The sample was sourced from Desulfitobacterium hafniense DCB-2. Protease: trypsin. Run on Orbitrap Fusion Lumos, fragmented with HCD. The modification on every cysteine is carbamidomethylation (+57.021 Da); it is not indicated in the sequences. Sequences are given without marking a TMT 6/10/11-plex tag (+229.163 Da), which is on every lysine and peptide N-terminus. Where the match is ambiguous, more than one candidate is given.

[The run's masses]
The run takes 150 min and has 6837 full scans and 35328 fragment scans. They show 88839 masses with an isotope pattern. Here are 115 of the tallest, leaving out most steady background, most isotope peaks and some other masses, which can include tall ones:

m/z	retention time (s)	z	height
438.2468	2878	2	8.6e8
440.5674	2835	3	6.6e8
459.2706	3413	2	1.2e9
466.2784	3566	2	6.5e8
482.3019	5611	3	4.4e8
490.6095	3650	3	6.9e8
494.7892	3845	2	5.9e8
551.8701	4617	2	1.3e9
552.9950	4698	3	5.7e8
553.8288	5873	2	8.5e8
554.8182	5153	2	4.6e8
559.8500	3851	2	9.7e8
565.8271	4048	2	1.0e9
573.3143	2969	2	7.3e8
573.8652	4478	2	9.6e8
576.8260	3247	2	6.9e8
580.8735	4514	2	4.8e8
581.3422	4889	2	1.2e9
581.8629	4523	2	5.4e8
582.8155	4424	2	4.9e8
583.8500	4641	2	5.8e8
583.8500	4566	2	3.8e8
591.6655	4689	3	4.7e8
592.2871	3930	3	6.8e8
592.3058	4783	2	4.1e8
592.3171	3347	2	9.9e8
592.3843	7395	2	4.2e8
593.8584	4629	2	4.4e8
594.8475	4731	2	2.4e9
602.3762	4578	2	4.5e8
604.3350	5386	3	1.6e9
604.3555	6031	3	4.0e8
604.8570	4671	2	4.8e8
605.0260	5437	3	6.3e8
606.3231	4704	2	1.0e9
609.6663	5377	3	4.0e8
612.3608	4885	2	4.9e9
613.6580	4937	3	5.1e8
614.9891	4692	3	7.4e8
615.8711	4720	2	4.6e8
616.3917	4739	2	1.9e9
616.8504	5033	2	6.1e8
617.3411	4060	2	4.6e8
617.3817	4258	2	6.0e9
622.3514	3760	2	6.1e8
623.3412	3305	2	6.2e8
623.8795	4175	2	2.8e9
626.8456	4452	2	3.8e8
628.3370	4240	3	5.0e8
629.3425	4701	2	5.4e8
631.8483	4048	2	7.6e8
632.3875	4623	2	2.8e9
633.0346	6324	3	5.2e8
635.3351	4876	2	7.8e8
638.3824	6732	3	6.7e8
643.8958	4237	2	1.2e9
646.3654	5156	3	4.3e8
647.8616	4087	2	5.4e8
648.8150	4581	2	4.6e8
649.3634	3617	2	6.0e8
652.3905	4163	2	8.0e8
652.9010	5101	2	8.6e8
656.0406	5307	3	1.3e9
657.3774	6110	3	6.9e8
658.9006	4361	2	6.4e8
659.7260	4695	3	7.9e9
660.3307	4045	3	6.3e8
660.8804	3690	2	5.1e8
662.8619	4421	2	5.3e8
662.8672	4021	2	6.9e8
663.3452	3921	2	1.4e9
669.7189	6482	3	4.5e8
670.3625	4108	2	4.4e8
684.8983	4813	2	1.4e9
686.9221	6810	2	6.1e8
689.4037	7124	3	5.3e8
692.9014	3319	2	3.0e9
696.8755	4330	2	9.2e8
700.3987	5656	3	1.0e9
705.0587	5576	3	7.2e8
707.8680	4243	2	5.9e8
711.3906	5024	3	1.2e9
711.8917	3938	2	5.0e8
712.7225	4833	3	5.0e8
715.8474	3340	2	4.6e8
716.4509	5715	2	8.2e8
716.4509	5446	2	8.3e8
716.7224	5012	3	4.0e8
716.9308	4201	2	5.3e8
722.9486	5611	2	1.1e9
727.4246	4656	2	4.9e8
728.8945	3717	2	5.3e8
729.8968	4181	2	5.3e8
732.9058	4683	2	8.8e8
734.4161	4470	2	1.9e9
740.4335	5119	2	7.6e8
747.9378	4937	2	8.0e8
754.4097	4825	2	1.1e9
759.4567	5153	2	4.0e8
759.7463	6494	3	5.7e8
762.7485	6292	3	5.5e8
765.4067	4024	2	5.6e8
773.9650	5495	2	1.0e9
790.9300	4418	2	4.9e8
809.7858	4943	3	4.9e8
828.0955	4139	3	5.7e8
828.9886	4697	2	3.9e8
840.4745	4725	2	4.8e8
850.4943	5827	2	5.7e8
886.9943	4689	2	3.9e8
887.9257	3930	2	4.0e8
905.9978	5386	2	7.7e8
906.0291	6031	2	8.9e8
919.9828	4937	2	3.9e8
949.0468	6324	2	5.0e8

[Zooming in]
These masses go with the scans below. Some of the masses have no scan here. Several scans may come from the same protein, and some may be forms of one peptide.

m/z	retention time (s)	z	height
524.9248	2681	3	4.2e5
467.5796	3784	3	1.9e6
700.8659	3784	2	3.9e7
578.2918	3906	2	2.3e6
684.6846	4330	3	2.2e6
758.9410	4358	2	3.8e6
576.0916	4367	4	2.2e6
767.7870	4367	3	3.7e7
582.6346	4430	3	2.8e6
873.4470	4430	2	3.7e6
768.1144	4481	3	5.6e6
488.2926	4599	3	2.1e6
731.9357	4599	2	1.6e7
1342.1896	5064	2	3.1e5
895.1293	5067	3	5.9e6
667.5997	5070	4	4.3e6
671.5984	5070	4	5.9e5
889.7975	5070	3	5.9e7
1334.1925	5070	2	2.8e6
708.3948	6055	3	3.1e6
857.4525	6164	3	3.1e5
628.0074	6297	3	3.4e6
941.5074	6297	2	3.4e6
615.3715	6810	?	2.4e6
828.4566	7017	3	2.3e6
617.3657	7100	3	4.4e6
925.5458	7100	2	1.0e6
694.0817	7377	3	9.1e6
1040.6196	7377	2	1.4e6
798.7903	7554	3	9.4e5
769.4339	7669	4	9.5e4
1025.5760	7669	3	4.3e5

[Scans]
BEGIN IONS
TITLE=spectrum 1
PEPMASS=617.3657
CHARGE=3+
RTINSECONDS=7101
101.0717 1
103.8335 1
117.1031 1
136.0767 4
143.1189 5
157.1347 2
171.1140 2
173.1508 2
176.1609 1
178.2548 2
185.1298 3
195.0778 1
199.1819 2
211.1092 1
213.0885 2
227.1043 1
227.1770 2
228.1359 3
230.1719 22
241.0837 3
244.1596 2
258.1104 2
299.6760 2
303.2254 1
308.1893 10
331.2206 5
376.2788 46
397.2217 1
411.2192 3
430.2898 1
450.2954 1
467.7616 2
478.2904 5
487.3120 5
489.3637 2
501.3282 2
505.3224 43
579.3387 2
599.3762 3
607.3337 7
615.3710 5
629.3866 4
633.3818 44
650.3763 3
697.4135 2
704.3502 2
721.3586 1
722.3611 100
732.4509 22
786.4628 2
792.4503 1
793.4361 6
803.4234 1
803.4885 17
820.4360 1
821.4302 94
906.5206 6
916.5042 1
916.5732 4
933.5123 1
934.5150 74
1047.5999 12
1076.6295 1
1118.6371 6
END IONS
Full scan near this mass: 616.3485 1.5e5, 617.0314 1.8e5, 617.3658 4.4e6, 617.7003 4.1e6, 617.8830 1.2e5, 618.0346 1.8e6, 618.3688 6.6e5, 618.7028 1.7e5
First choice: TFEDVLLAVQEK - 99%
Protein: Beta-lactamase domain protein (Dhaf_1135, B8FZX1)
Interpreted peaks:
b4 722.3611
b5 821.4302
b6 934.5150
y1 376.2788
y3 633.3818
y2 505.3224
y4 732.4509
whole tag 230.1719
y5 803.4885
b7 1047.5999
y3-18(2+) 308.1893
b3 607.3337
a5 793.4361
a6 906.5206
b8 1118.6371
internal-AV-28 143.1189
y3-18 615.3710
y2-18 487.3120
b1 331.2206
b2 478.2904
y6 916.5732
internal-VQ 228.1359
internal-LA 185.1298
y5-17 786.4628
internal-LL 227.1770
internal-AV 171.1140
internal-LL-28 199.1819
internal-LA-28 157.1347
y2-18(2+) 244.1596
internal-QE 258.1104
b4-18 704.3502
a3 579.3387
b6-18 916.5042
Imm-Q 101.0717
a1 303.2254
a2 450.2954
b5-18 803.4234

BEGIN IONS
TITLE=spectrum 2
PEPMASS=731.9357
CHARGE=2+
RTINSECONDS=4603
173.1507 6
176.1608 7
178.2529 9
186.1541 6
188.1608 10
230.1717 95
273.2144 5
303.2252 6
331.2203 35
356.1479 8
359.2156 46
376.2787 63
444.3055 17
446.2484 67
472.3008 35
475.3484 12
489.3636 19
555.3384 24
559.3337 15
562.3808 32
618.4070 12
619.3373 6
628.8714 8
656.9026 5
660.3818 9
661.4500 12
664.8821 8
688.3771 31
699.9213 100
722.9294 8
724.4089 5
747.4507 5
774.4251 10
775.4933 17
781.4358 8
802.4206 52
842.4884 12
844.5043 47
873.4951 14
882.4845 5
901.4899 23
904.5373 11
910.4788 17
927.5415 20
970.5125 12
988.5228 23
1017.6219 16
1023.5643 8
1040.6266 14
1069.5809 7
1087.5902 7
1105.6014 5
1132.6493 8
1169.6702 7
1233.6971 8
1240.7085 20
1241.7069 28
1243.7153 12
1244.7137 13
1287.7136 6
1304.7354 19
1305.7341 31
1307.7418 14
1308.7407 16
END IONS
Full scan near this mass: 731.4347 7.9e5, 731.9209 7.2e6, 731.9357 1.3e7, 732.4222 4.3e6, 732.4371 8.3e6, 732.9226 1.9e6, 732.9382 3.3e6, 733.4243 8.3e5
First choice: TDLENVSVK - 99%
Protein: 2-C-methyl-D-erythritol 2,4-cyclodiphosphate synthase (ispF, B8G1T9)
Interpreted peaks:
whole tag 230.1717
b2 446.2484
y1 376.2787
b5 802.4206
b1 331.2203
y3 562.3808
b4 688.3771
b6 901.4899
b7 988.5228
y5 775.4933
y7 1017.6219
b3 559.3337
a6 873.4951
y2 475.3484
y4 661.4500
b7-18 970.5125
y6 904.5373
a5 774.4251
a4 660.3818
prec-18(2+) 722.9294
y8 1132.6493
b8-18 1069.5809
b8 1087.5902
a1 303.2252
Likely interfering peptide: ELM[Oxidation]PEEIK [z=2] - b2 472.3008, y2 489.3636, y3 618.4070, b3 619.3373, y4 747.4507, y5 844.5043

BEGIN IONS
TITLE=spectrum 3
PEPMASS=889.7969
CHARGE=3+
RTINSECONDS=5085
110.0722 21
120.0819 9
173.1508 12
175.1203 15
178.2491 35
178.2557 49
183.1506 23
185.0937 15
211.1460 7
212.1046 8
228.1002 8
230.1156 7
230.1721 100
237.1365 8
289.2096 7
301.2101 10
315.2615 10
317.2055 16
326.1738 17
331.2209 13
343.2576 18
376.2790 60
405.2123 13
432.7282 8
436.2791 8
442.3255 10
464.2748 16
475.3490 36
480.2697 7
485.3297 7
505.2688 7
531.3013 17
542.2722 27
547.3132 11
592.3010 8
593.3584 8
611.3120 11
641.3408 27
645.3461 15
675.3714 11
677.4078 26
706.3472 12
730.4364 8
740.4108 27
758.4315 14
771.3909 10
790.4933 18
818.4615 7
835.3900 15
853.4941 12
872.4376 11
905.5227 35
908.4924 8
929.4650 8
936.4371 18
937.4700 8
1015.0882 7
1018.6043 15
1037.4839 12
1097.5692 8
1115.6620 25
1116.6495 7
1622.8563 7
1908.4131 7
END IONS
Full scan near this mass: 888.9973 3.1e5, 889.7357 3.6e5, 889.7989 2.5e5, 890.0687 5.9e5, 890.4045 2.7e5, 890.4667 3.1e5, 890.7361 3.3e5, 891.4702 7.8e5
First choice: M[Oxidation]QSNETTTTQANPIDLSDVK - 99%
Protein: Uncharacterized protein (Dhaf_1039, B8FZM5)
Interpreted peaks:
whole tag 230.1721
y1 376.2790
y2 475.3490
y6 905.5227
y4 677.4078
y8 1115.6620
y5 790.4933
b6 936.4371
internal-PID 326.1738
b5 835.3900
y7 1018.6043
b7 1037.4839
b4 706.3472
b6-64 872.4376
b5-64 771.3909
y15-17(2+) 908.4924
b3 592.3010
b2 505.2688

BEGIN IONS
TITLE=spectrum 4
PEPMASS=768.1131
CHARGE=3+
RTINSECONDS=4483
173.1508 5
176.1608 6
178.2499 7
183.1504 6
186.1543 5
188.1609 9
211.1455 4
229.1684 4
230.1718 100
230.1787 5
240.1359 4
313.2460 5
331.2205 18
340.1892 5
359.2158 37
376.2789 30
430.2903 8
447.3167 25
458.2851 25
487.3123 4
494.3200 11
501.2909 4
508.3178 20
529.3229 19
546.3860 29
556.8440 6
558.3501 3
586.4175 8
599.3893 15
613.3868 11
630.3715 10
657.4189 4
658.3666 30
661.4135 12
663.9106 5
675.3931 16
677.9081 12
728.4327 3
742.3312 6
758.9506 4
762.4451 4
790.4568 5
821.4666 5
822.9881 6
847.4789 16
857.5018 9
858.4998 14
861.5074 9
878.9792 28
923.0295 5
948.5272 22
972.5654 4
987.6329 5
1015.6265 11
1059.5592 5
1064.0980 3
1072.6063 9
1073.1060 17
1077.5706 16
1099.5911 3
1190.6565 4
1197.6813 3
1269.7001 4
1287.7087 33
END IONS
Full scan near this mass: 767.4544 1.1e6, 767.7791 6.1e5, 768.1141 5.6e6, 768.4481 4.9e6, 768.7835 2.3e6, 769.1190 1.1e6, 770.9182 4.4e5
First choice: EVAQ[Deamidated]KPIETGEDVAK - 99%
Protein: Uncharacterized protein (Dhaf_1039, B8FZM5)
Interpreted peaks:
whole tag 230.1718
b1 359.2158
y10 1287.7087
b4 658.3666
y1 376.2789
y3 546.3860
b12(2+) 878.9792
y2 447.3167
b2 458.2851
y7 948.5272
b5(2+) 508.3178
b3 529.3229
a1 331.2205
y6 847.4789
y8 1077.5706
b8(2+) 677.9081
y4 661.4135
b5 1015.6265
b7(2+) 613.3868
a4 630.3715
a2 430.2903
internal-PI-28 183.1504
b6(2+) 556.8440
y11(2+) 822.9881
y8-18 1059.5592
a5 987.6329
b11(2+) 821.4666
y13(2+) 923.0295
internal-PIE 340.1892
y5 790.4568
internal-VAQ[Deamidated]K 657.4189
prec-17(3+) 762.4451
y10-18 1269.7001
y9 1190.6565
y14(2+) 972.5654
internal-Q[Deamidated]K 487.3123
internal-PI 211.1455
internal-AQ[Deamidated]K 558.3501
b9(2+) 728.4327

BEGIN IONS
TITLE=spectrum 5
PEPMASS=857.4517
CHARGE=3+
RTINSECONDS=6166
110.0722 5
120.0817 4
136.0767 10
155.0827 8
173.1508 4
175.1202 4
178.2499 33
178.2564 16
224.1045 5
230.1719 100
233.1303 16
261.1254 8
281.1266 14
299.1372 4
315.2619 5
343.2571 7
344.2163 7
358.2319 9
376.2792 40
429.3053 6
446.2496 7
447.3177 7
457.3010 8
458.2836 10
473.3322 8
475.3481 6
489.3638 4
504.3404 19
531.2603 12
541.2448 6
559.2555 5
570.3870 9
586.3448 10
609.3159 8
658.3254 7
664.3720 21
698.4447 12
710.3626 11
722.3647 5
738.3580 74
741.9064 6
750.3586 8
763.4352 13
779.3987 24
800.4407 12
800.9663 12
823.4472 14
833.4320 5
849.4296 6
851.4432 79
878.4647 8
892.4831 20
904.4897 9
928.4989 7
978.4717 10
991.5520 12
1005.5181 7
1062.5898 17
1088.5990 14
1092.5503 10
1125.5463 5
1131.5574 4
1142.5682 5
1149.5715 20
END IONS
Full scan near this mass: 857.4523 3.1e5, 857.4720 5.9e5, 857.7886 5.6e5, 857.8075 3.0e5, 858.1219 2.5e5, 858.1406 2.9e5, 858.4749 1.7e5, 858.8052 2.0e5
First choice: ESYEIPGSGPYVAVLDCGAK - 99%
Protein: Carbamoyl phosphate synthase small chain (carA, B8FT11)
Interpreted peaks:
whole tag 230.1719
b5 851.4432
b4 738.3580
y1 376.2792
y5 779.3987
y4 664.3720
y6 892.4831
b9 1149.5715
y3 504.3404
y8 1062.5898
internal-PY-28 233.1303
a5 823.4472
y7 991.5520
a4 710.3626
b8 1092.5503
Imm-Y 136.0767
b3 609.3159
internal-PG 155.0827
internal-PY 261.1254
b2 446.2496
y2 447.3177
b7 1005.5181
y2-18 429.3053
b5-18 833.4320
internal-PGSGPY 559.2555
internal-PGSG 299.1372
b9-18 1131.5574

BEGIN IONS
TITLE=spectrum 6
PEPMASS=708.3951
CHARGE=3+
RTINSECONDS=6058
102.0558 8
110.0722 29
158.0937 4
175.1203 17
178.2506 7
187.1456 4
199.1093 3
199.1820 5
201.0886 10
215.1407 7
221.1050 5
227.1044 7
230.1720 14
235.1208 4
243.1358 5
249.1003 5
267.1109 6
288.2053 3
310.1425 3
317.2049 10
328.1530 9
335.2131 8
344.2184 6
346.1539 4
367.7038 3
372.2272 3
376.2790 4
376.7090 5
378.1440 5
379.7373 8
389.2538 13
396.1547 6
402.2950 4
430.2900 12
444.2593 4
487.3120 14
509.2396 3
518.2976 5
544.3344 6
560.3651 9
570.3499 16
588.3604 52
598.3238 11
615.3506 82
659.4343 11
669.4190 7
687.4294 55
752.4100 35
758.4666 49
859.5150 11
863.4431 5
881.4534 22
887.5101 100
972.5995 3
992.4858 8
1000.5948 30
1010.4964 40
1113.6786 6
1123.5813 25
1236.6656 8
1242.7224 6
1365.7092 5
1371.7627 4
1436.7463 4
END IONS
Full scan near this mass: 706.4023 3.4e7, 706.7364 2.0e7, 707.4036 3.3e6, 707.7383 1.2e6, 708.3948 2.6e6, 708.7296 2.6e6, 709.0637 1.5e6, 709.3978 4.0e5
First choice: SIGTVAELIEEHPETLR - 99%
Protein: Transcriptional regulator, MerR family (Dhaf_4233, B8FUH0)
Interpreted peaks:
b7 887.5101
y5 615.3506
b5 687.4294
b4 588.3604
b6 758.4666
y8 1010.4964
y6 752.4100
b8 1000.5948
Imm-H 110.0722
y9 1123.5813
y7 881.4534
y1 175.1203
b4-18 570.3499
whole tag 230.1720
b3 487.3120
y3 389.2538
b2 430.2900
a5 659.4343
y5-17 598.3238
a7 859.5150
internal-AE 201.0886
b1 317.2049
a4 560.3651
internal-PET 328.1530
y10 1236.6656
Imm-E 102.0558
y8-18 992.4858
b5-18 669.4190
internal-PE 227.1044
internal-TL 215.1407
internal-EEH 396.1547
b9 1113.6786
b10 1242.7224
internal-EH 267.1109
internal-EEH-18 378.1440
y4 518.2976
internal-EL 243.1358
y11 1365.7092
y6(2+) 376.7090
internal-EH-18 249.1003
y7-18 863.4431
internal-HP 235.1208
a2 402.2950
y12 1436.7463
b11 1371.7627
y1-17 158.0937
internal-TL-28 187.1456
y2 288.2053
a8 972.5995
y3-17 372.2272
internal-PE-28 199.1093
internal-PET-18 310.1425
internal-IEEH 509.2396
y6-18(2+) 367.7038

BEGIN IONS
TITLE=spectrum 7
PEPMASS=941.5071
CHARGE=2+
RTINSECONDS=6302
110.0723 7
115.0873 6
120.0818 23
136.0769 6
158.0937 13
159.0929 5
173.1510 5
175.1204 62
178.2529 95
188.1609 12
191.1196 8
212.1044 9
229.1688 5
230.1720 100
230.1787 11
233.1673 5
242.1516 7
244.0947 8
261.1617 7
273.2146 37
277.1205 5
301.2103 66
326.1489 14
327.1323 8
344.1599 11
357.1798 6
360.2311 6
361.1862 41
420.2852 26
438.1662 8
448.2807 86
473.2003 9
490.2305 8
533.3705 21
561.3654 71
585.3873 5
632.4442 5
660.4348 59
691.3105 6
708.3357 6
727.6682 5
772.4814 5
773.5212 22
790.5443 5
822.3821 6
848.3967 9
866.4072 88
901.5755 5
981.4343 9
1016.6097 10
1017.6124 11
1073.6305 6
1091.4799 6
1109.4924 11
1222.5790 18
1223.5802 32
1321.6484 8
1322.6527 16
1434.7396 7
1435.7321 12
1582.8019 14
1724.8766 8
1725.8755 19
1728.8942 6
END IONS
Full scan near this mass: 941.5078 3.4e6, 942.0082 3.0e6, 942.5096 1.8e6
First choice: AFLVLQDGTAFEGER - 99%
Protein: Carbamoyl phosphate synthase small chain (carA, B8FT11)
Interpreted peaks:
whole tag 230.1720
y8 866.4072
b2 448.2807
b3 561.3654
b1 301.2103
y1 175.1204
b4 660.4348
y3 361.1862
a1 273.2146
a2 420.2852
Imm-F 120.0818
b5 773.5212
a3 533.3705
y11 1222.5790
y1-17 158.0937
y13 iso1 1435.7321
y10 1109.4924
y3-17 344.1599
b7 iso1 1017.6124
b7 1016.6097
y8-18 848.3967
y9 981.4343
y4-17 473.2003
y4 490.2305
internal-QD 244.0947
y12 1321.6484
internal-LQ 242.1516
y13 1434.7396
internal-FL 261.1617
y10-18 1091.4799
y6 708.3357
internal-LQD 357.1798
b8 1073.6305
y6-17 691.3105
internal-FLV 360.2311
internal-FE 277.1205
internal-FL-28 233.1673
b6 901.5755

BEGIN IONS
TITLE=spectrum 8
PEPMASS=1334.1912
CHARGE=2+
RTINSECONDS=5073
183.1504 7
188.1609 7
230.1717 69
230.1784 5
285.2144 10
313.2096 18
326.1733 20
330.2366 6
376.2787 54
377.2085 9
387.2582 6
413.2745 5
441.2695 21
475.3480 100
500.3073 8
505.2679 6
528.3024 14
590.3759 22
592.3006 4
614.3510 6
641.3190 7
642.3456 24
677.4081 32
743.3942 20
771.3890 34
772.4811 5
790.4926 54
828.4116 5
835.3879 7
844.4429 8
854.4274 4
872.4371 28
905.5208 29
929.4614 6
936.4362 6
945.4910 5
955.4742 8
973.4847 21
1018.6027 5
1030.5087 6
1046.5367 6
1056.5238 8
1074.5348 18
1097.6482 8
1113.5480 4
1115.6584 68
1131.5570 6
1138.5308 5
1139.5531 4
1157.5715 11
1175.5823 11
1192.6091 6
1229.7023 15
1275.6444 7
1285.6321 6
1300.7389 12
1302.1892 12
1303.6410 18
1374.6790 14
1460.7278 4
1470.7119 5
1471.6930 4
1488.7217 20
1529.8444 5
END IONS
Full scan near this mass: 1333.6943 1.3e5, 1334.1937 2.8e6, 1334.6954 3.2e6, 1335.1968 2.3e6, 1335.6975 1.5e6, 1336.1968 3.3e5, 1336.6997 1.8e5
Same neutral mass as scan 3, at another charge and at about the same time. Shared peaks include that scan's b6, y1, y2, y4, y5, y6, y7 and y8.
First choice: M[Oxidation]QSNETTTTQANPIDLSDVK - 99%
Protein: Uncharacterized protein (Dhaf_1039, B8FZM5)
Interpreted peaks:
y2 475.3480
whole tag 230.1717
y8 1115.6584
y1 376.2787
y5 790.4926
b5-64 771.3890
y4 677.4081
y6 905.5208
b6-64 872.4371
b4-64 642.3456
y3 590.3759
b7-64 973.4847
b2-64 441.2695
b12-64 1488.7217
internal-PID 326.1733
b10-64 1303.6410
b8-64 1074.5348
y9 1229.7023
b3-64 528.3024
b11-64 1374.6790
y10 1300.7389
prec-64(2+) 1302.1892
b9-64 1175.5823
b1 377.2085
y8-18 1097.6482
b5 835.3879
internal-PIDLSD 641.3190
b2 505.2679
b6 936.4362
b8 1138.5308
y12 1529.8444
y5-18 772.4811
y7 1018.6027
b3 592.3006

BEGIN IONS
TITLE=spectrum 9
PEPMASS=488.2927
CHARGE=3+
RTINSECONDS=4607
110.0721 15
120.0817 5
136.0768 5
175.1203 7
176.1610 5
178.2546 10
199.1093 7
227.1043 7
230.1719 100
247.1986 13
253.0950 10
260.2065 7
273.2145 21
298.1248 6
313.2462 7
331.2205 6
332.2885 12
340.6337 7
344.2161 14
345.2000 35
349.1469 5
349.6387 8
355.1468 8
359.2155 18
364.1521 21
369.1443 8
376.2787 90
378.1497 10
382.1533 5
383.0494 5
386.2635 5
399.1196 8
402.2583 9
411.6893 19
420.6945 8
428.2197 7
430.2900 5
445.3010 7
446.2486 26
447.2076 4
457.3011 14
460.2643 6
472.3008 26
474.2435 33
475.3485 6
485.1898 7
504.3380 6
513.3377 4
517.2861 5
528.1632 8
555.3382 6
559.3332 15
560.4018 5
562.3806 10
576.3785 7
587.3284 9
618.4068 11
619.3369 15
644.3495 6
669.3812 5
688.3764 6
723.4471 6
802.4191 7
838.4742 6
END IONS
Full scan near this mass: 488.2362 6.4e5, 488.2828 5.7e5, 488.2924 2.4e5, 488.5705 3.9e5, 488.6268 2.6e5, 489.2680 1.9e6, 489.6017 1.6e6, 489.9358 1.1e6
Same neutral mass as scan 2, at another charge and at about the same time. Recurring here: that scan's b1, b2, b3, b4, b5, y1, y2 and y3.
First choice: TDLENVSVK - 99%
Protein: 2-C-methyl-D-erythritol 2,4-cyclodiphosphate synthase (ispF, B8G1T9)
Interpreted peaks:
whole tag 230.1719
y1 376.2787
b2 446.2486
b3 559.3332
y3 562.3806
b5 802.4191
b4 688.3764
b1 331.2205
y2 475.3485

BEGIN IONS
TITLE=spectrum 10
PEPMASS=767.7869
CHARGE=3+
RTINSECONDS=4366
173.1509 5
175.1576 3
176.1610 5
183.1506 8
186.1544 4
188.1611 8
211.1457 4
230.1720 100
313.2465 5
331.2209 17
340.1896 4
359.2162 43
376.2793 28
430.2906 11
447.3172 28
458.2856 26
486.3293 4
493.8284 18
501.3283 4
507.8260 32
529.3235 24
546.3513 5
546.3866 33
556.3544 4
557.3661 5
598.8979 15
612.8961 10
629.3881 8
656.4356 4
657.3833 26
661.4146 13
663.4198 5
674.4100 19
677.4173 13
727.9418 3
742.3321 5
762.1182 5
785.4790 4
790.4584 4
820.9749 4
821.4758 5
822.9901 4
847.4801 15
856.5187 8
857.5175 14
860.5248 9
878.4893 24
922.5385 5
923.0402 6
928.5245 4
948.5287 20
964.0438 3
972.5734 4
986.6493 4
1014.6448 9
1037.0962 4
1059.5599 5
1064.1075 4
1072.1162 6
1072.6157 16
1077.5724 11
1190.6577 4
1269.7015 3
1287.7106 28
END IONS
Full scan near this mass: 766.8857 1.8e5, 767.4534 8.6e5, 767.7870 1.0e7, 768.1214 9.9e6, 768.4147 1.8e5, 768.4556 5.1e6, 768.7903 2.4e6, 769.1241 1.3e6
Against scan 4, this peptide measures about 0.98 Da lighter. The peaks in common include scan 4's y4, y5, y6, y7, y8, y9, y10 and y11(2+). Shifted by that mass, divided by the ion's charge: scan 4's b4 to 657.3833, b5 to 1014.6448, b5(2+) to 507.8260, b6(2+) to 556.3544, b7(2+) to 612.8961.
First choice: EVAQKPIETGEDVAK - 99%
Protein: Uncharacterized protein (Dhaf_1039, B8FZM5)
Interpreted peaks:
whole tag 230.1720
b1 359.2162
y3 546.3866
b5(2+) 507.8260
y10 1287.7106
y1 376.2793
y2 447.3172
b2 458.2856
b4 657.3833
b3 529.3235
b12(2+) 878.4893
y7 948.5287
a1 331.2209
y6 847.4801
y4 661.4146
b8(2+) 677.4173
y8 1077.5724
a2 430.2906
b7(2+) 612.8961
b5 1014.6448
a4 629.3881
internal-PI-28 183.1506
y13(2+) iso1 923.0402
prec-17(3+) 762.1182
y8-18 1059.5599
internal-AQK 557.3661
y13(2+) 922.5385
b11(2+) iso1 821.4758
y11(2+) 822.9901
y5 790.4584
a5 986.6493
internal-VAQK 656.4356
b6(2+) 556.3544
internal-QK 486.3293
b11(2+) 820.9749
internal-PIE 340.1896
internal-PI 211.1457
a3 501.3283
y9 1190.6577
y10-18 1269.7015
b9(2+) 727.9418

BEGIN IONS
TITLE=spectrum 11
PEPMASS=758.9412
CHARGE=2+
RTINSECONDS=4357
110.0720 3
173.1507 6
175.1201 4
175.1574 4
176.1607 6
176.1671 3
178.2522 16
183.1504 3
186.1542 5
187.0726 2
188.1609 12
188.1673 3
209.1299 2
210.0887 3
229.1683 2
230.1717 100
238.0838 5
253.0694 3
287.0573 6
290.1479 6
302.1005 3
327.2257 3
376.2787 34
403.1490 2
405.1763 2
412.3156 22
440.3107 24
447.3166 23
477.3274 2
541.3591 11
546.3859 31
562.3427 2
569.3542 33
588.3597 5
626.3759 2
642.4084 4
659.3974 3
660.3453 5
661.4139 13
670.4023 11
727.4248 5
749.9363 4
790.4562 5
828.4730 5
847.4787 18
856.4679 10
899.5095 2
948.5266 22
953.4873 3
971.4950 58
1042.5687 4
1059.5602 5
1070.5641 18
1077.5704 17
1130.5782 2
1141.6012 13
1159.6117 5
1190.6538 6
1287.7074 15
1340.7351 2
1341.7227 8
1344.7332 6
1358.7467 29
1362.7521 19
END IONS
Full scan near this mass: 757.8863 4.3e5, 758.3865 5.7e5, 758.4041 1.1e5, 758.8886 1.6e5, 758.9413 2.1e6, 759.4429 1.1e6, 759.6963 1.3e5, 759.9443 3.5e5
Compared with scan 10, this peptide measures about 784.47 Da lighter. Recurring here: that scan's y2, y3, y4, y5, y6, y7, y8 and y9.
First choice: PIETGEDVAK - 99%
Protein: Uncharacterized protein (Dhaf_1039, B8FZM5)
Interpreted peaks:
whole tag 230.1717
b7 971.4950
y1 376.2787
b3 569.3542
y3 546.3859
b2 440.3107
y2 447.3166
y7 948.5266
a2 412.3156
b8 1070.5641
y6 847.4787
y8 1077.5704
b9 1141.6012
y4 661.4139
b4 670.4023
a3 541.3591
b6 856.4679
y9 1190.6538
b5 727.4248
y8-18 1059.5602
a6 828.4730
y5 790.4562
a4 642.4084
a8 1042.5687
prec-18(2+) 749.9363
b7-18 953.4873
b1 327.2257
internal-GED 302.1005
internal-GE 187.0726
internal-TGED 403.1490

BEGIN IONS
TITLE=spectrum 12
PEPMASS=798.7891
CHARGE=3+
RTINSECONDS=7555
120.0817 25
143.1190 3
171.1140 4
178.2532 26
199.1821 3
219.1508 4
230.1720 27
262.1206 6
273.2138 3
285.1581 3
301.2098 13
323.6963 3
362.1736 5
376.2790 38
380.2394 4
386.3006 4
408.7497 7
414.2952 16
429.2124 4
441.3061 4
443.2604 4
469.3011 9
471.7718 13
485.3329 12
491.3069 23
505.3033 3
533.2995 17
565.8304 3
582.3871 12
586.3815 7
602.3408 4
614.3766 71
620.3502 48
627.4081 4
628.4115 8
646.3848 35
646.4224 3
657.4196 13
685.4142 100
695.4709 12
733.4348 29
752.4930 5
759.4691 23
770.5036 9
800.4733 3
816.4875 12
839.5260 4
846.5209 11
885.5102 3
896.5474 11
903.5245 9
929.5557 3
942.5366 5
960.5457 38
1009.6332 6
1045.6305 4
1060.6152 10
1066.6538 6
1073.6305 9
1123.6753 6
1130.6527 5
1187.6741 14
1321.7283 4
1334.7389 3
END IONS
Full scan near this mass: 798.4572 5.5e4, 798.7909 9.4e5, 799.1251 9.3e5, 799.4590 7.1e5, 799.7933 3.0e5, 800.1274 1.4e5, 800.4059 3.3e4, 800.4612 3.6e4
First choice: M[Oxidation]GVILGSGLGGFVDLIEDK - 99%
Protein: Purine nucleoside phosphorylase (Dhaf_3448, B8FPN4)
Interpreted peaks:
y3 620.3502
y1 376.2790
b8 960.5457
b4 646.3848
y4 733.4348
whole tag 230.1720
Imm-F 120.0817
y2 491.3069
b5 759.4691
b3 533.2995
b11 1187.6741
b4-64 582.3871
b5-64 695.4709
b6 816.4875
y5 846.5209
b8-64 896.5474
y7 1060.6152
b9 1073.6305
b7 903.5245
b3-64 469.3011
b10-64 1066.6538
b11-64 1123.6753
internal-GGF 262.1206
b9-64 1009.6332
b8-18 942.5366
internal-FVD 362.1736
b6-64 752.4930
b10 1130.6527
b7-64 839.5260
y10 1321.7283
a9 1045.6305
y3-18 602.3408
internal-LG 171.1140
b12 1334.7389
a3 505.3033
b7-18 885.5102
internal-LG-28 143.1190
internal-GLGG 285.1581

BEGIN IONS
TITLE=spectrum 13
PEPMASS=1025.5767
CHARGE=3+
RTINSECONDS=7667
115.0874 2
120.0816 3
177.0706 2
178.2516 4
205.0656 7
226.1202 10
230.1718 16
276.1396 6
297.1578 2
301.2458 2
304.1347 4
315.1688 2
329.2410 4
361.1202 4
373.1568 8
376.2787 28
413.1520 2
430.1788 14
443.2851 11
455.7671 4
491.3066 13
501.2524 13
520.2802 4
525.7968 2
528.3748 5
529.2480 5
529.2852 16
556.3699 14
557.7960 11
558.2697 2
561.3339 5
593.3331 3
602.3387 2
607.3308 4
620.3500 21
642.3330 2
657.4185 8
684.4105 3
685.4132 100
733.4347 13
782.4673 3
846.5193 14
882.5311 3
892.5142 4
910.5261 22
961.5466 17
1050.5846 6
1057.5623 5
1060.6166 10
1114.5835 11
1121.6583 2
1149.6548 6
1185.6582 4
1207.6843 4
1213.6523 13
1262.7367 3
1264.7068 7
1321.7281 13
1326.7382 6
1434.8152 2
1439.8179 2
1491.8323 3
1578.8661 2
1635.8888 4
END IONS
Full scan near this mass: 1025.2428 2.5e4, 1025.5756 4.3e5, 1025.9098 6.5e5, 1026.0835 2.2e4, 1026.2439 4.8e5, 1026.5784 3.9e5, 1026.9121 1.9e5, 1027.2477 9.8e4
Compared with scan 12, the neutral mass is about 680.36 Da heavier. Recurring here: that scan's y1, y2, y3, y4, y5, y7 and y10. Shifted by that mass: scan 12's b3 to 1213.6523 (b9 here), b4 to 1326.7382 (b10 here), b5 to 1439.8179 (b11 here).
First choice: VNIEPQM[Oxidation]GVILGSGLGGFVDLIEDK - 99%
Protein: Purine nucleoside phosphorylase (Dhaf_3448, B8FPN4)
Interpreted peaks:
b4 685.4132
y1 376.2787
b6 910.5261
y3 620.3500
y6 961.5466
whole tag 230.1718
y5 846.5193
internal-PQM[Oxidation]G 430.1788
b3 556.3699
y10 1321.7281
y4 733.4347
b9 1213.6523
y2 491.3066
b2 443.2851
b8 1114.5835
y7 1060.6166
internal-PQ 226.1202
internal-PQM[Oxidation] 373.1568
a4 657.4185
y9 1264.7068
internal-M[Oxidation]G 205.0656
b10 1326.7382
b8-64 1050.5846
b9-64 1149.6548
internal-PQM[Oxidation]GV 529.2480
b7 1057.5623
a3 528.3748
internal-M[Oxidation]GV 304.1347
y8 1207.6843
y14 1635.8888
b6-18 892.5142
a9 1185.6582
b1 329.2410
y12 1491.8323
b10-64 1262.7367
Imm-F 120.0816
b5 782.4673
a6 882.5311
y3-18 602.3387
internal-LGSG 315.1688
y11 1434.8152
y13 1578.8661
b11 1439.8179
internal-PQM[Oxidation]GVI 642.3330
a1 301.2458
internal-M[Oxidation]G-28 177.0706

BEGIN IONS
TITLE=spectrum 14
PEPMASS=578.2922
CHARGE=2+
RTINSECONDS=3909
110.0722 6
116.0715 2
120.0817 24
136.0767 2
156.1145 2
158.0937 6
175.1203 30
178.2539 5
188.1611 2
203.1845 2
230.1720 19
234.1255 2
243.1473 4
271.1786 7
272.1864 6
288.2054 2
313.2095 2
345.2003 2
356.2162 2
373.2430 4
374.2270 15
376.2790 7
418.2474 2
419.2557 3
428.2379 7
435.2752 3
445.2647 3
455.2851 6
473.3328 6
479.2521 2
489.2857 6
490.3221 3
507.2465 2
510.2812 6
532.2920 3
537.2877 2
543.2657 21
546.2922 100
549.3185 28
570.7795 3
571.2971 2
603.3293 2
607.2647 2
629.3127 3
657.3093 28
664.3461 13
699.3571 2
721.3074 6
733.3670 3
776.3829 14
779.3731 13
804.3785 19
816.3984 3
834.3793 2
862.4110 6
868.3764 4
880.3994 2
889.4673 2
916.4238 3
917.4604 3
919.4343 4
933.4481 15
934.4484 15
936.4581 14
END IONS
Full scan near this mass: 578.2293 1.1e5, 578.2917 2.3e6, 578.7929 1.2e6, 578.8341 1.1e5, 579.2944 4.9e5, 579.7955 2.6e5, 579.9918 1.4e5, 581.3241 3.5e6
First choice: M[Oxidation]DDNFIR - 99%
Protein: Transcriptional regulator, XRE family (Dhaf_2022, B8FRE4)
Interpreted peaks:
prec-64(2+) 546.2922
y1 175.1203
b4-64 657.3093
y4 549.3185
Imm-F 120.0817
b3-64 543.2657
b5-64 804.3785
whole tag 230.1720
y6 779.3731
y5 664.3461
y2-17 271.1786
b2-64 428.2379
b4 721.3074
y1-17 158.0937
b5 868.3764
y4-17 532.2920
y3 435.2752
b6-64 917.4604
y2 288.2054
b3 607.2647
y3-17 418.2474

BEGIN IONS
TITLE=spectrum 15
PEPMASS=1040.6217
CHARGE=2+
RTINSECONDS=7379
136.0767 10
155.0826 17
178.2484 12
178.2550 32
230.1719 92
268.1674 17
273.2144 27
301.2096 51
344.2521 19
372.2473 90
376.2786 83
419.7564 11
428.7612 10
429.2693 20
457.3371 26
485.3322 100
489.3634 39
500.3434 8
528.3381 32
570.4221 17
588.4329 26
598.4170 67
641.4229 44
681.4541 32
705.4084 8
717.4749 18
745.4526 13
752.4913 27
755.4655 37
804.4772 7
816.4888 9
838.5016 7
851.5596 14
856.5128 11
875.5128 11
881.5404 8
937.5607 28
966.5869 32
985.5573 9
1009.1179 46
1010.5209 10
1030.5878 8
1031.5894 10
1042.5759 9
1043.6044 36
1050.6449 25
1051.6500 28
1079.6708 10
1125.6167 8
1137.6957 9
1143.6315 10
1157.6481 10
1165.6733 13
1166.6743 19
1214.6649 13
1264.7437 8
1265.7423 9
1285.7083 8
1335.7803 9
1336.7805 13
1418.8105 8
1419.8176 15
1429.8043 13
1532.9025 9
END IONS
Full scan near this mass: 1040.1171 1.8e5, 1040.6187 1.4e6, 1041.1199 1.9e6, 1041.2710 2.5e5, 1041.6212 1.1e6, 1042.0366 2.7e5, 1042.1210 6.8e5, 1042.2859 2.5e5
First choice: AALLM[Oxidation]AVDLGYEVIK - 99%
Protein: Uncharacterized protein (Dhaf_1039, B8FZM5)
Interpreted peaks:
b3 485.3322
whole tag 230.1719
b2 372.2473
y1 376.2786
b4 598.4170
b1 301.2096
y2 489.3634
b5-64 681.4541
b8-64 966.5869
y7 iso1 1051.6500
y6 937.5607
b6-64 752.4913
a1 273.2144
a3 457.3371
y3 588.4329
y7 1050.6449
a2 344.2521
y4 717.4749
y3-18 570.4221
b7-64 851.5596
y10 iso1 1336.7805
y8 1165.6733
b5 745.4526
b8 iso1 1031.5894
Imm-Y 136.0767
b9-64 1079.6708
y10 1335.7803
b6 816.4888
y9 iso1 1265.7423
b8 1030.5878
y11-64 1418.8105
y9 1264.7437

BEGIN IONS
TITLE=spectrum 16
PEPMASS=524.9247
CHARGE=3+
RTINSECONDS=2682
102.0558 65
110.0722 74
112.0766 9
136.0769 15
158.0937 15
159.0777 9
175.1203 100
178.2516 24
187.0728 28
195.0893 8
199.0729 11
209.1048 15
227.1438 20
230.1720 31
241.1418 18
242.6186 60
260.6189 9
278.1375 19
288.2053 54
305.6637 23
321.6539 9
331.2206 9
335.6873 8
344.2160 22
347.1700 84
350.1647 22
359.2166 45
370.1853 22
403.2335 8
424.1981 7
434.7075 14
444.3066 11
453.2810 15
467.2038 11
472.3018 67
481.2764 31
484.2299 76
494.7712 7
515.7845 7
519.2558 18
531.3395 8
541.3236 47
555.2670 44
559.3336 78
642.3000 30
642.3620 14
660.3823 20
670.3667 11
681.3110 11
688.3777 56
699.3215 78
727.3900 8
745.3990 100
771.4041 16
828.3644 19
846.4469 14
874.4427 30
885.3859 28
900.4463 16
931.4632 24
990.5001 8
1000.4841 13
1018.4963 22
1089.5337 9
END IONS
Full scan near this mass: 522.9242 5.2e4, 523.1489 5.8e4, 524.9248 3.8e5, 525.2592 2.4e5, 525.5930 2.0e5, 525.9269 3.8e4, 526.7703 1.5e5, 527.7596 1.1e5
First choice: ELSQ[Deamidated]GEGSAHGDR - 99%
Protein: Carbamoyl phosphate synthase small chain (carA, B8FT11)
Interpreted peaks:
y1 175.1203
b5 745.3990
y3 347.1700
b3 559.3336
y7 699.3215
y4 484.2299
Imm-H 110.0722
b2 472.3018
Imm-E 102.0558
y4(2+) 242.6186
b4 688.3777
b3-18 541.3236
b1 359.2166
y5 555.2670
whole tag 230.1720
y6 642.3000
b6 874.4427
y9 885.3859
internal-Q[Deamidated]G 187.0728
b7 931.4632
y7(2+) 350.1647
b8 1018.4963
a4 660.3823
y8 828.3644
y5(2+) 278.1375
internal-AH 209.1048
y1-17 158.0937
a6 846.4469
b8-18 1000.4841
a2 444.3066
y7-18 681.3110
y4-17 467.2038
b4-18 670.3667
b9 1089.5337
a1 331.2206
internal-SA 159.0777
y6(2+) 321.6539
a3 531.3395
internal-HG 195.0893
b5-18 727.3900
a8 990.5001

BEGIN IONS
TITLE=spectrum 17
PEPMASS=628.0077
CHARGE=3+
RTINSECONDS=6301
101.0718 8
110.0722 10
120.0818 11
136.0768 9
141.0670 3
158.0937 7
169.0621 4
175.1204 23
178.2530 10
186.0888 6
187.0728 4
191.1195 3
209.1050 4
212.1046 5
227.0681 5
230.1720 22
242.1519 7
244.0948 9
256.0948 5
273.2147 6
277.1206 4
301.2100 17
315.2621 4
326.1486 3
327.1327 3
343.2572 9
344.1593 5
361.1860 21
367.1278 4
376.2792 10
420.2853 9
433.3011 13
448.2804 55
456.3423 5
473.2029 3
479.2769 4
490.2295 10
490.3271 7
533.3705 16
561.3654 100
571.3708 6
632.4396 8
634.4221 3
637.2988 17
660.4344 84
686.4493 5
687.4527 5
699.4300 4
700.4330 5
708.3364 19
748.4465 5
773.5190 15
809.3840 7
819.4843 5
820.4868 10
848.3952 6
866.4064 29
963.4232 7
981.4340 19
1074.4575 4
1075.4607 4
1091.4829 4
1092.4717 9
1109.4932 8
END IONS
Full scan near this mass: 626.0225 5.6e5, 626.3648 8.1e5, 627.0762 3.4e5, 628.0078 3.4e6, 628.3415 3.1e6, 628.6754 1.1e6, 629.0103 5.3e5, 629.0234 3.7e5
The same neutral mass as scan 7, in a different charge state and at about the same time. Recurring here: scan 7's b5, y1, y3, y4, y6, y8, y9 and y10.
First choice: AFLVLQDGTAFEGER - 99%
Protein: Carbamoyl phosphate synthase small chain (carA, B8FT11)
Interpreted peaks:
b3 561.3654
b4 660.4344
b2 448.2804
y8 866.4064
y1 175.1204
whole tag 230.1720
y3 361.1860
y9 981.4340
y6 708.3364
y5 637.2988
b1 301.2100
a3 533.3705
b5 773.5190
Imm-F 120.0818
y4 490.2295
y10-17 1092.4717
internal-QD 244.0948
a2 420.2853
a4 632.4396
Imm-Q 101.0718
y10 1109.4932
y9-18 963.4232
y1-17 158.0937
y7 809.3840
internal-LQ 242.1519
y8-18 848.3952
a1 273.2147
y3-17 344.1593
internal-EG 187.0728
internal-FE 277.1206
y10-18 1091.4829
internal-EG-18 169.0621
y4-17 473.2029

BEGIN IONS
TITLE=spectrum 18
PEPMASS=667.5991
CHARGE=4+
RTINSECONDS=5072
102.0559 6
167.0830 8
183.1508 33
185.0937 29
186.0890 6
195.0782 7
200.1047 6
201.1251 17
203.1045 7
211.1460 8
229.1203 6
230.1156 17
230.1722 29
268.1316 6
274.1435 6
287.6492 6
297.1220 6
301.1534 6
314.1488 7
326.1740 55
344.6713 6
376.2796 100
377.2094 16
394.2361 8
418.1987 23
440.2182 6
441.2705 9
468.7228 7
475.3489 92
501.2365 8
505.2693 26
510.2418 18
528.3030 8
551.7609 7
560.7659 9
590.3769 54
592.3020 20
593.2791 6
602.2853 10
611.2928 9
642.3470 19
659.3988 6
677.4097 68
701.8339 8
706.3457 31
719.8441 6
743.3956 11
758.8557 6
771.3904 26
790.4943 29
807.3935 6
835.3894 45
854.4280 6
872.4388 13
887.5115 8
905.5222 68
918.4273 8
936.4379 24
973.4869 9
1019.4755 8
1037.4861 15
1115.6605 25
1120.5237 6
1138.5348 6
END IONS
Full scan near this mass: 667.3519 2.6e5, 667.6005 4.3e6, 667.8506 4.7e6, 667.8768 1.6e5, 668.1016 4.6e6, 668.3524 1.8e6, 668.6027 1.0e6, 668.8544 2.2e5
The same neutral mass as scan 8, in a different charge state and at about the same time. Shared peaks include scan 8's b8, y1, y2, y3, y4, y5, y6 and y8.
First choice: M[Oxidation]QSNETTTTQANPIDLSDVK - 99%
Protein: Uncharacterized protein (Dhaf_1039, B8FZM5)
Interpreted peaks:
y1 376.2796
y2 475.3489
y6 905.5222
y4 677.4097
internal-PID 326.1740
y3 590.3769
b5 835.3894
internal-PI-28 183.1508
b4 706.3457
internal-TT-18 185.0937
whole tag 230.1722
y5 790.4943
b2 505.2693
b5-64 771.3904
y8 1115.6605
b6 936.4379
b3 592.3020
b4-64 642.3470
internal-TQ 230.1156
internal-LS 201.1251
b1 377.2094
b7 1037.4861
b6-64 872.4388
b7-64 973.4869
b2-64 441.2705
b6-18 918.4273
b3-64 528.3030
b7-18 1019.4755
internal-PI 211.1460
y6-18 887.5115
internal-QAN 314.1488
internal-TT 203.1045
internal-NPID 440.2182
internal-ID 229.1203
Imm-E 102.0559
a5 807.3935
b8 1138.5348
internal-QA 200.1047
b8-18 1120.5237
y4-18 659.3988
internal-AN 186.0890
internal-TQA 301.1534

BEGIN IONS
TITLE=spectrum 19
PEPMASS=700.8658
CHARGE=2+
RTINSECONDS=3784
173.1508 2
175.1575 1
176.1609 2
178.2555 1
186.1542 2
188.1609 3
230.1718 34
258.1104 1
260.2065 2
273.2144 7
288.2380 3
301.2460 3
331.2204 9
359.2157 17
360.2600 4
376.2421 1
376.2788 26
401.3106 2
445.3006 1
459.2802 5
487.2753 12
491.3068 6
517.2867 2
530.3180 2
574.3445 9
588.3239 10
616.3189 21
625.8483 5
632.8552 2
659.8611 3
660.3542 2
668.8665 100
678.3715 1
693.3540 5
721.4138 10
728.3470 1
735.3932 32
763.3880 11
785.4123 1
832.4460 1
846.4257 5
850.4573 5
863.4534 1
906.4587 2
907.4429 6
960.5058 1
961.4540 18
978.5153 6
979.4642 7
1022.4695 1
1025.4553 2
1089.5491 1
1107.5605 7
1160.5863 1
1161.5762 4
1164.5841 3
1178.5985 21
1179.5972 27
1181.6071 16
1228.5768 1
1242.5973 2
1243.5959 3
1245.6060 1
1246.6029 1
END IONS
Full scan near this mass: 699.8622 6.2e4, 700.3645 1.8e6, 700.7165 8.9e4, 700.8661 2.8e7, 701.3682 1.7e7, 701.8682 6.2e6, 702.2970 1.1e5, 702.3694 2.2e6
First choice: EQEFM[Oxidation]DK - 99%
Protein: Purine nucleoside phosphorylase (Dhaf_3448, B8FPN4)
Interpreted peaks:
prec-64(2+) 668.8665
whole tag 230.1718
a4 735.3932
y1 376.2788
b3 616.3189
b6-64 961.4540
b1 359.2157
b2 487.2753
b4 763.3880
a3 588.3239
y4-64 721.4138
a1 331.2204
y3-64 574.3445
y2 491.3068
y6-64 978.5153
y5-64 850.4573
a2 459.2802
b5-64 846.4257
b6 1025.4553
y4 785.4123

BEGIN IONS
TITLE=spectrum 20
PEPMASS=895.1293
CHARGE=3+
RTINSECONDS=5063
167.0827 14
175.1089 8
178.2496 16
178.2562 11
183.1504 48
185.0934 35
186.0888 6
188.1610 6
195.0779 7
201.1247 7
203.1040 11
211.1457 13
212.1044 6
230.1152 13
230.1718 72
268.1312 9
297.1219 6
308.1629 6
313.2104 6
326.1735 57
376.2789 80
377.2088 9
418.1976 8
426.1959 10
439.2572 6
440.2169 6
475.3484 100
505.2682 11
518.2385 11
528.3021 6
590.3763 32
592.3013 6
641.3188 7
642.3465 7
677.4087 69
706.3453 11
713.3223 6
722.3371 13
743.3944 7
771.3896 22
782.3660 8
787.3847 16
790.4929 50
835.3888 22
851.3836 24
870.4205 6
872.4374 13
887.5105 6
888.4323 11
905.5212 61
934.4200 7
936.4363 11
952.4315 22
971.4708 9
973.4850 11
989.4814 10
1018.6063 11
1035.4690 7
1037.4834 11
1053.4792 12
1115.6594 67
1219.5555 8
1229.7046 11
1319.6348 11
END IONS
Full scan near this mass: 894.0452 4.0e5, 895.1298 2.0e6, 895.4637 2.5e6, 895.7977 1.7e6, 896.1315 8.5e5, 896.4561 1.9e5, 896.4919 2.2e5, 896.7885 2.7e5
Relative to scan 3, this peptide measures about 16.00 Da heavier. Recurring here: scan 3's y1, y2, y4, y5, y6, y7 and y8. Shifted by that mass: that scan's b4 to 722.3371, b5 to 851.3836, b6 to 952.4315, b7 to 1053.4792.
First choice: M[Dioxidation]QSNETTTTQANPIDLSDVK - 85%; alternatively something else - 15%
Protein: Uncharacterized protein (Dhaf_1039, B8FZM5)
Interpreted peaks:
y2 475.3484
y1 376.2789
whole tag 230.1718
y4 677.4087
y8 1115.6594
y6 905.5212
internal-PID 326.1735
y5 790.4929
internal-PI-28 183.1504
internal-TT-18 185.0934
y3 590.3763
b5 851.3836
b6 952.4315
internal-TQ 230.1152
b4 722.3371
internal-PI 211.1457
b7 1053.4792
y9 1229.7046
y7 1018.6063
internal-TT 203.1040
internal-TT-28 175.1089
b7-18 1035.4690
b6-18 934.4200
internal-LS 201.1247
internal-PIDLSD 641.3188
internal-AN 186.0888
y6-18 887.5105
internal-PIDL 439.2572
internal-NP 212.1044
internal-NPID 440.2169

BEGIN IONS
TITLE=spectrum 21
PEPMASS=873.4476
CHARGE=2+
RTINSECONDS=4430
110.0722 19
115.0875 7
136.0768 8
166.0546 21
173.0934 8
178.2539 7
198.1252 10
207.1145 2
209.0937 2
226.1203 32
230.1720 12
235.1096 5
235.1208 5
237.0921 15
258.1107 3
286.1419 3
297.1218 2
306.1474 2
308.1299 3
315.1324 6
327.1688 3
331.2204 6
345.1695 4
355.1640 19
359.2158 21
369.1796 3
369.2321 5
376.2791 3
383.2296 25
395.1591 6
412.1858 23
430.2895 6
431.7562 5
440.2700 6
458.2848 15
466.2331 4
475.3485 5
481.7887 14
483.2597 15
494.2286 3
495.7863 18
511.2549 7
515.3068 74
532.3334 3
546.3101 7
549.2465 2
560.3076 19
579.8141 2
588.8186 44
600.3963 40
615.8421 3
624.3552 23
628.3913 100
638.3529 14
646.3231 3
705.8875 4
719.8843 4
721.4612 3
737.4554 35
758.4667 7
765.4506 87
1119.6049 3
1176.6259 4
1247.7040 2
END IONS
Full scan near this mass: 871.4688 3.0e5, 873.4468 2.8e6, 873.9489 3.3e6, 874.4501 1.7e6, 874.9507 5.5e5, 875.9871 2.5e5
First choice: EVGIHPQEGVYAAM[Oxidation] - 99%
Protein: Purine nucleoside phosphorylase (Dhaf_3448, B8FPN4)
Interpreted peaks:
b4 628.3913
b5 765.4506
b3 515.3068
b9(2+) 588.8186
a4 600.3963
a5 737.4554
internal-PQ 226.1203
internal-PQEG 412.1858
y1 166.0546
b1 359.2158
Imm-H 110.0722
internal-PQE 355.1640
b8(2+) 560.3076
b7(2+) 495.7863
y2 237.0921
b2 458.2848
b10(2+) 638.3529
whole tag 230.1720
internal-PQ-28 198.1252
y2-64 173.0934
Imm-Y 136.0768
internal-PQEGV 511.2549
a1 331.2204
b2-18 440.2700
a2 430.2895
internal-QEG 315.1324
internal-YA 235.1096
internal-HP 235.1208
b11(2+) 719.8843
b9 1176.6259
internal-QE 258.1107
internal-EGV 286.1419
b8 1119.6049
y3 308.1299
internal-YA-28 207.1145
internal-QEG-18 297.1218
internal-YAA 306.1474
b9-18(2+) 579.8141

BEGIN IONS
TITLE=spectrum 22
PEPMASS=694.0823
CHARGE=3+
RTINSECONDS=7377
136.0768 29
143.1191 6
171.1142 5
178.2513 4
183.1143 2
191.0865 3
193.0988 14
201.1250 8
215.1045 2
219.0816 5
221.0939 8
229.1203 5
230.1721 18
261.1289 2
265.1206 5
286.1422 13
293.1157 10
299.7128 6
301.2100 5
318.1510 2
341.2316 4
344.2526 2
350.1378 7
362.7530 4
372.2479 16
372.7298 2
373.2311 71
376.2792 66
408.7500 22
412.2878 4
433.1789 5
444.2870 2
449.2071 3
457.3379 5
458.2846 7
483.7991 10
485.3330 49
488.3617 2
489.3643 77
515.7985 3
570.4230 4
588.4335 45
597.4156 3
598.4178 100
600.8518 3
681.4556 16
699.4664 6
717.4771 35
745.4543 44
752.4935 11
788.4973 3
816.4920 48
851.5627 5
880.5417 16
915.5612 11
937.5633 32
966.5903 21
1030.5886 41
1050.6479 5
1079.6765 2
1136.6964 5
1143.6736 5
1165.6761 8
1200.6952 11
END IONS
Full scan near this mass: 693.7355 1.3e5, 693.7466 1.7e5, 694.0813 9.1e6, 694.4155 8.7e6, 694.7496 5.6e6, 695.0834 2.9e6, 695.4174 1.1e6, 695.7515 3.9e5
The same neutral mass as scan 15, at another charge and at about the same time. Shared peaks include that scan's b8, y1, y2, y3, y4, y6, y7 and y8.
First choice: AALLM[Oxidation]AVDLGYEVIK - 99%
Protein: Uncharacterized protein (Dhaf_1039, B8FZM5)
Interpreted peaks:
b4 598.4178
y2 489.3643
y1 376.2792
b3 485.3330
b6 816.4920
y3 588.4335
b5 745.4543
b8 1030.5886
y4 717.4771
y6 937.5633
Imm-Y 136.0768
b8-64 966.5903
whole tag 230.1721
b2 372.2479
b5-64 681.4556
y5 880.5417
internal-GY-28 193.0988
internal-AVD 286.1422
b6-64 752.4935
b7 915.5612
b10 1200.6952
internal-YE 293.1157
y8 1165.6761
internal-DL-28 201.1250
internal-GY 221.0939
internal-GYE 350.1378
internal-AV-28 143.1191
y4-18 699.4664
internal-YE-28 265.1206
a3 457.3379
b7-64 851.5627
internal-M[Oxidation]AVD 433.1789
b1 301.2100
internal-DL 229.1203
b10-64 1136.6964
b9 1143.6736
internal-M[Oxidation]A 219.0816
y7 1050.6479
internal-AV 171.1142
y3-18 570.4230
a6 788.4973
internal-M[Oxidation]A-28 191.0865
internal-DLGY 449.2071
b9-64 1079.6765
a2 344.2526
internal-VD 215.1045
internal-M[Oxidation]AV 318.1510
internal-LM[Oxidation] 261.1289

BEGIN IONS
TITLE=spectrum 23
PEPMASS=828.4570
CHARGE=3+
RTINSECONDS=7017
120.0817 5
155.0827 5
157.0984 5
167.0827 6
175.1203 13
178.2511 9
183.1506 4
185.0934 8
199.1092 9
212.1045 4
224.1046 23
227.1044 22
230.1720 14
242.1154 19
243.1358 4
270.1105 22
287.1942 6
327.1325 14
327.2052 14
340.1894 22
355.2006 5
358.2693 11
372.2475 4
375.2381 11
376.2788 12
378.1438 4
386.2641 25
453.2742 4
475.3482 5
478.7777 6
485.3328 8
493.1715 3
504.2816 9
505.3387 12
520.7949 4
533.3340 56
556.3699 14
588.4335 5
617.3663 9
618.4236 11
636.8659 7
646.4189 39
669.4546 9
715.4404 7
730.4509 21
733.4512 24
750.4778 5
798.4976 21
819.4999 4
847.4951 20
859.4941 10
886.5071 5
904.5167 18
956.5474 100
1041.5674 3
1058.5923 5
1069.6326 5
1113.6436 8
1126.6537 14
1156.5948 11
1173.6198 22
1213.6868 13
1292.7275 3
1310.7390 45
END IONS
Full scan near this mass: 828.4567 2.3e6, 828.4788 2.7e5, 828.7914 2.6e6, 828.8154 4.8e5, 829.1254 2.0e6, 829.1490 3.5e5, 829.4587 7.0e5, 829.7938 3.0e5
First choice: GVFISNGPGDPSGLPELIETVR - 99%
Protein: Carbamoyl phosphate synthase small chain (carA, B8FT11)
Interpreted peaks:
y8 956.5474
b3 533.3340
y12 1310.7390
b4 646.4189
b2 386.2641
b5 733.4512
internal-PSG-18 224.1046
internal-PGD 270.1105
internal-PE 227.1044
internal-LPE 340.1894
b10 1173.6198
y6 730.4509
b6 847.4951
internal-PSG 242.1154
b7 904.5167
y10 1126.6537
internal-GPGD 327.1325
whole tag 230.1720
y1 175.1203
y11 1213.6868
a3 505.3387
a4 618.4236
y3 375.2381
a2 358.2693
b10-17 1156.5948
y7 859.4941
y4 504.2816
y5 617.3663
internal-PE-28 199.1092
internal-PS 185.0934
b5-18 715.4404
y8(2+) 478.7777
b1 287.1942
internal-PS-18 167.0827
b9 1058.5923
internal-PSGL 355.2006
Imm-F 120.0817
y9 1069.6326
internal-GP 155.0827
b7-18 886.5071
internal-PS-28 157.0984
internal-LPEL 453.2742
internal-GPG 212.1045
internal-EL 243.1358
a6 819.4999
b9-17 1041.5674
y12-18 1292.7275

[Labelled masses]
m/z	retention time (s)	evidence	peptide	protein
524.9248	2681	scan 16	ELSQ[Deamidated]GEGSAHGDR	carA
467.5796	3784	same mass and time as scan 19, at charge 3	EQEFM[Oxidation]DK	Purine nucleoside phosphorylase (B8FPN4)
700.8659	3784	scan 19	EQEFM[Oxidation]DK	Purine nucleoside phosphorylase (B8FPN4)
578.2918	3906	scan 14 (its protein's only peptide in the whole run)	M[Oxidation]DDNFIR	Transcriptional regulator, XRE family (B8FRE4) (rests on one peptide)
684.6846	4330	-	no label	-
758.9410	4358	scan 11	PIETGEDVAK	Uncharacterized protein (B8FZM5)
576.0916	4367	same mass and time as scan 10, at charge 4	EVAQKPIETGEDVAK	Uncharacterized protein (B8FZM5)
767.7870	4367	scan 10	EVAQKPIETGEDVAK	Uncharacterized protein (B8FZM5)
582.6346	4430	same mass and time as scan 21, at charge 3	EVGIHPQEGVYAAM[Oxidation]	Purine nucleoside phosphorylase (B8FPN4)
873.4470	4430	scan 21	EVGIHPQEGVYAAM[Oxidation]	Purine nucleoside phosphorylase (B8FPN4)
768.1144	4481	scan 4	EVAQ[Deamidated]KPIETGEDVAK	Uncharacterized protein (B8FZM5)
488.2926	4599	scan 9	TDLENVSVK	ispF
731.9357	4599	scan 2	TDLENVSVK	ispF
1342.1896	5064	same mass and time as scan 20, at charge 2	M[Dioxidation]QSNETTTTQANPIDLSDVK	Uncharacterized protein (B8FZM5)
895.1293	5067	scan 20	M[Dioxidation]QSNETTTTQANPIDLSDVK	Uncharacterized protein (B8FZM5)
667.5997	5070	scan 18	M[Oxidation]QSNETTTTQANPIDLSDVK	Uncharacterized protein (B8FZM5)
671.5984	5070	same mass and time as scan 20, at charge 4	M[Dioxidation]QSNETTTTQANPIDLSDVK	Uncharacterized protein (B8FZM5)
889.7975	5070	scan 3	M[Oxidation]QSNETTTTQANPIDLSDVK	Uncharacterized protein (B8FZM5)
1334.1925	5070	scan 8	M[Oxidation]QSNETTTTQANPIDLSDVK	Uncharacterized protein (B8FZM5)
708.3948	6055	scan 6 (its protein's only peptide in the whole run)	SIGTVAELIEEHPETLR	Transcriptional regulator, MerR family (B8FUH0) (rests on one peptide)
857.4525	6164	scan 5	ESYEIPGSGPYVAVLDCGAK	carA
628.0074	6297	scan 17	AFLVLQDGTAFEGER	carA
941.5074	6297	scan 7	AFLVLQDGTAFEGER	carA
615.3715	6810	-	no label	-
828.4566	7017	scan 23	GVFISNGPGDPSGLPELIETVR	carA
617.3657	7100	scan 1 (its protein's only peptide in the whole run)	TFEDVLLAVQEK	Beta-lactamase domain protein (B8FZX1) (rests on one peptide)
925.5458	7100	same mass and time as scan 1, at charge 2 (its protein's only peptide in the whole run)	TFEDVLLAVQEK	Beta-lactamase domain protein (B8FZX1) (rests on one peptide)
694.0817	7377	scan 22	AALLM[Oxidation]AVDLGYEVIK	Uncharacterized protein (B8FZM5)
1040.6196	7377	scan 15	AALLM[Oxidation]AVDLGYEVIK	Uncharacterized protein (B8FZM5)
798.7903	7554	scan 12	M[Oxidation]GVILGSGLGGFVDLIEDK	Purine nucleoside phosphorylase (B8FPN4)
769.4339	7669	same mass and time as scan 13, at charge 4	VNIEPQM[Oxidation]GVILGSGLGGFVDLIEDK	Purine nucleoside phosphorylase (B8FPN4)
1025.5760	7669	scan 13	VNIEPQM[Oxidation]GVILGSGLGGFVDLIEDK	Purine nucleoside phosphorylase (B8FPN4)

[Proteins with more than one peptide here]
- Scans 3, 4, 8, 10, 11, 15, 18, 20 and 22: 4 peptides of Uncharacterized protein (Dhaf_1039, B8FZM5). These scans cover residues 1-50 of its 92 residues.
- Scans 5, 7, 16, 17 and 23: 4 peptides of Carbamoyl phosphate synthase small chain (carA, B8FT11). These scans cover residues 2-16, 87-99, 170-189 and 222-243 of its 367 residues.
- Scans 12, 13, 19 and 21: 4 peptides of Purine nucleoside phosphorylase (Dhaf_3448, B8FPN4). These scans cover residues 4-10, 22-46 and 178-191 of its 277 residues.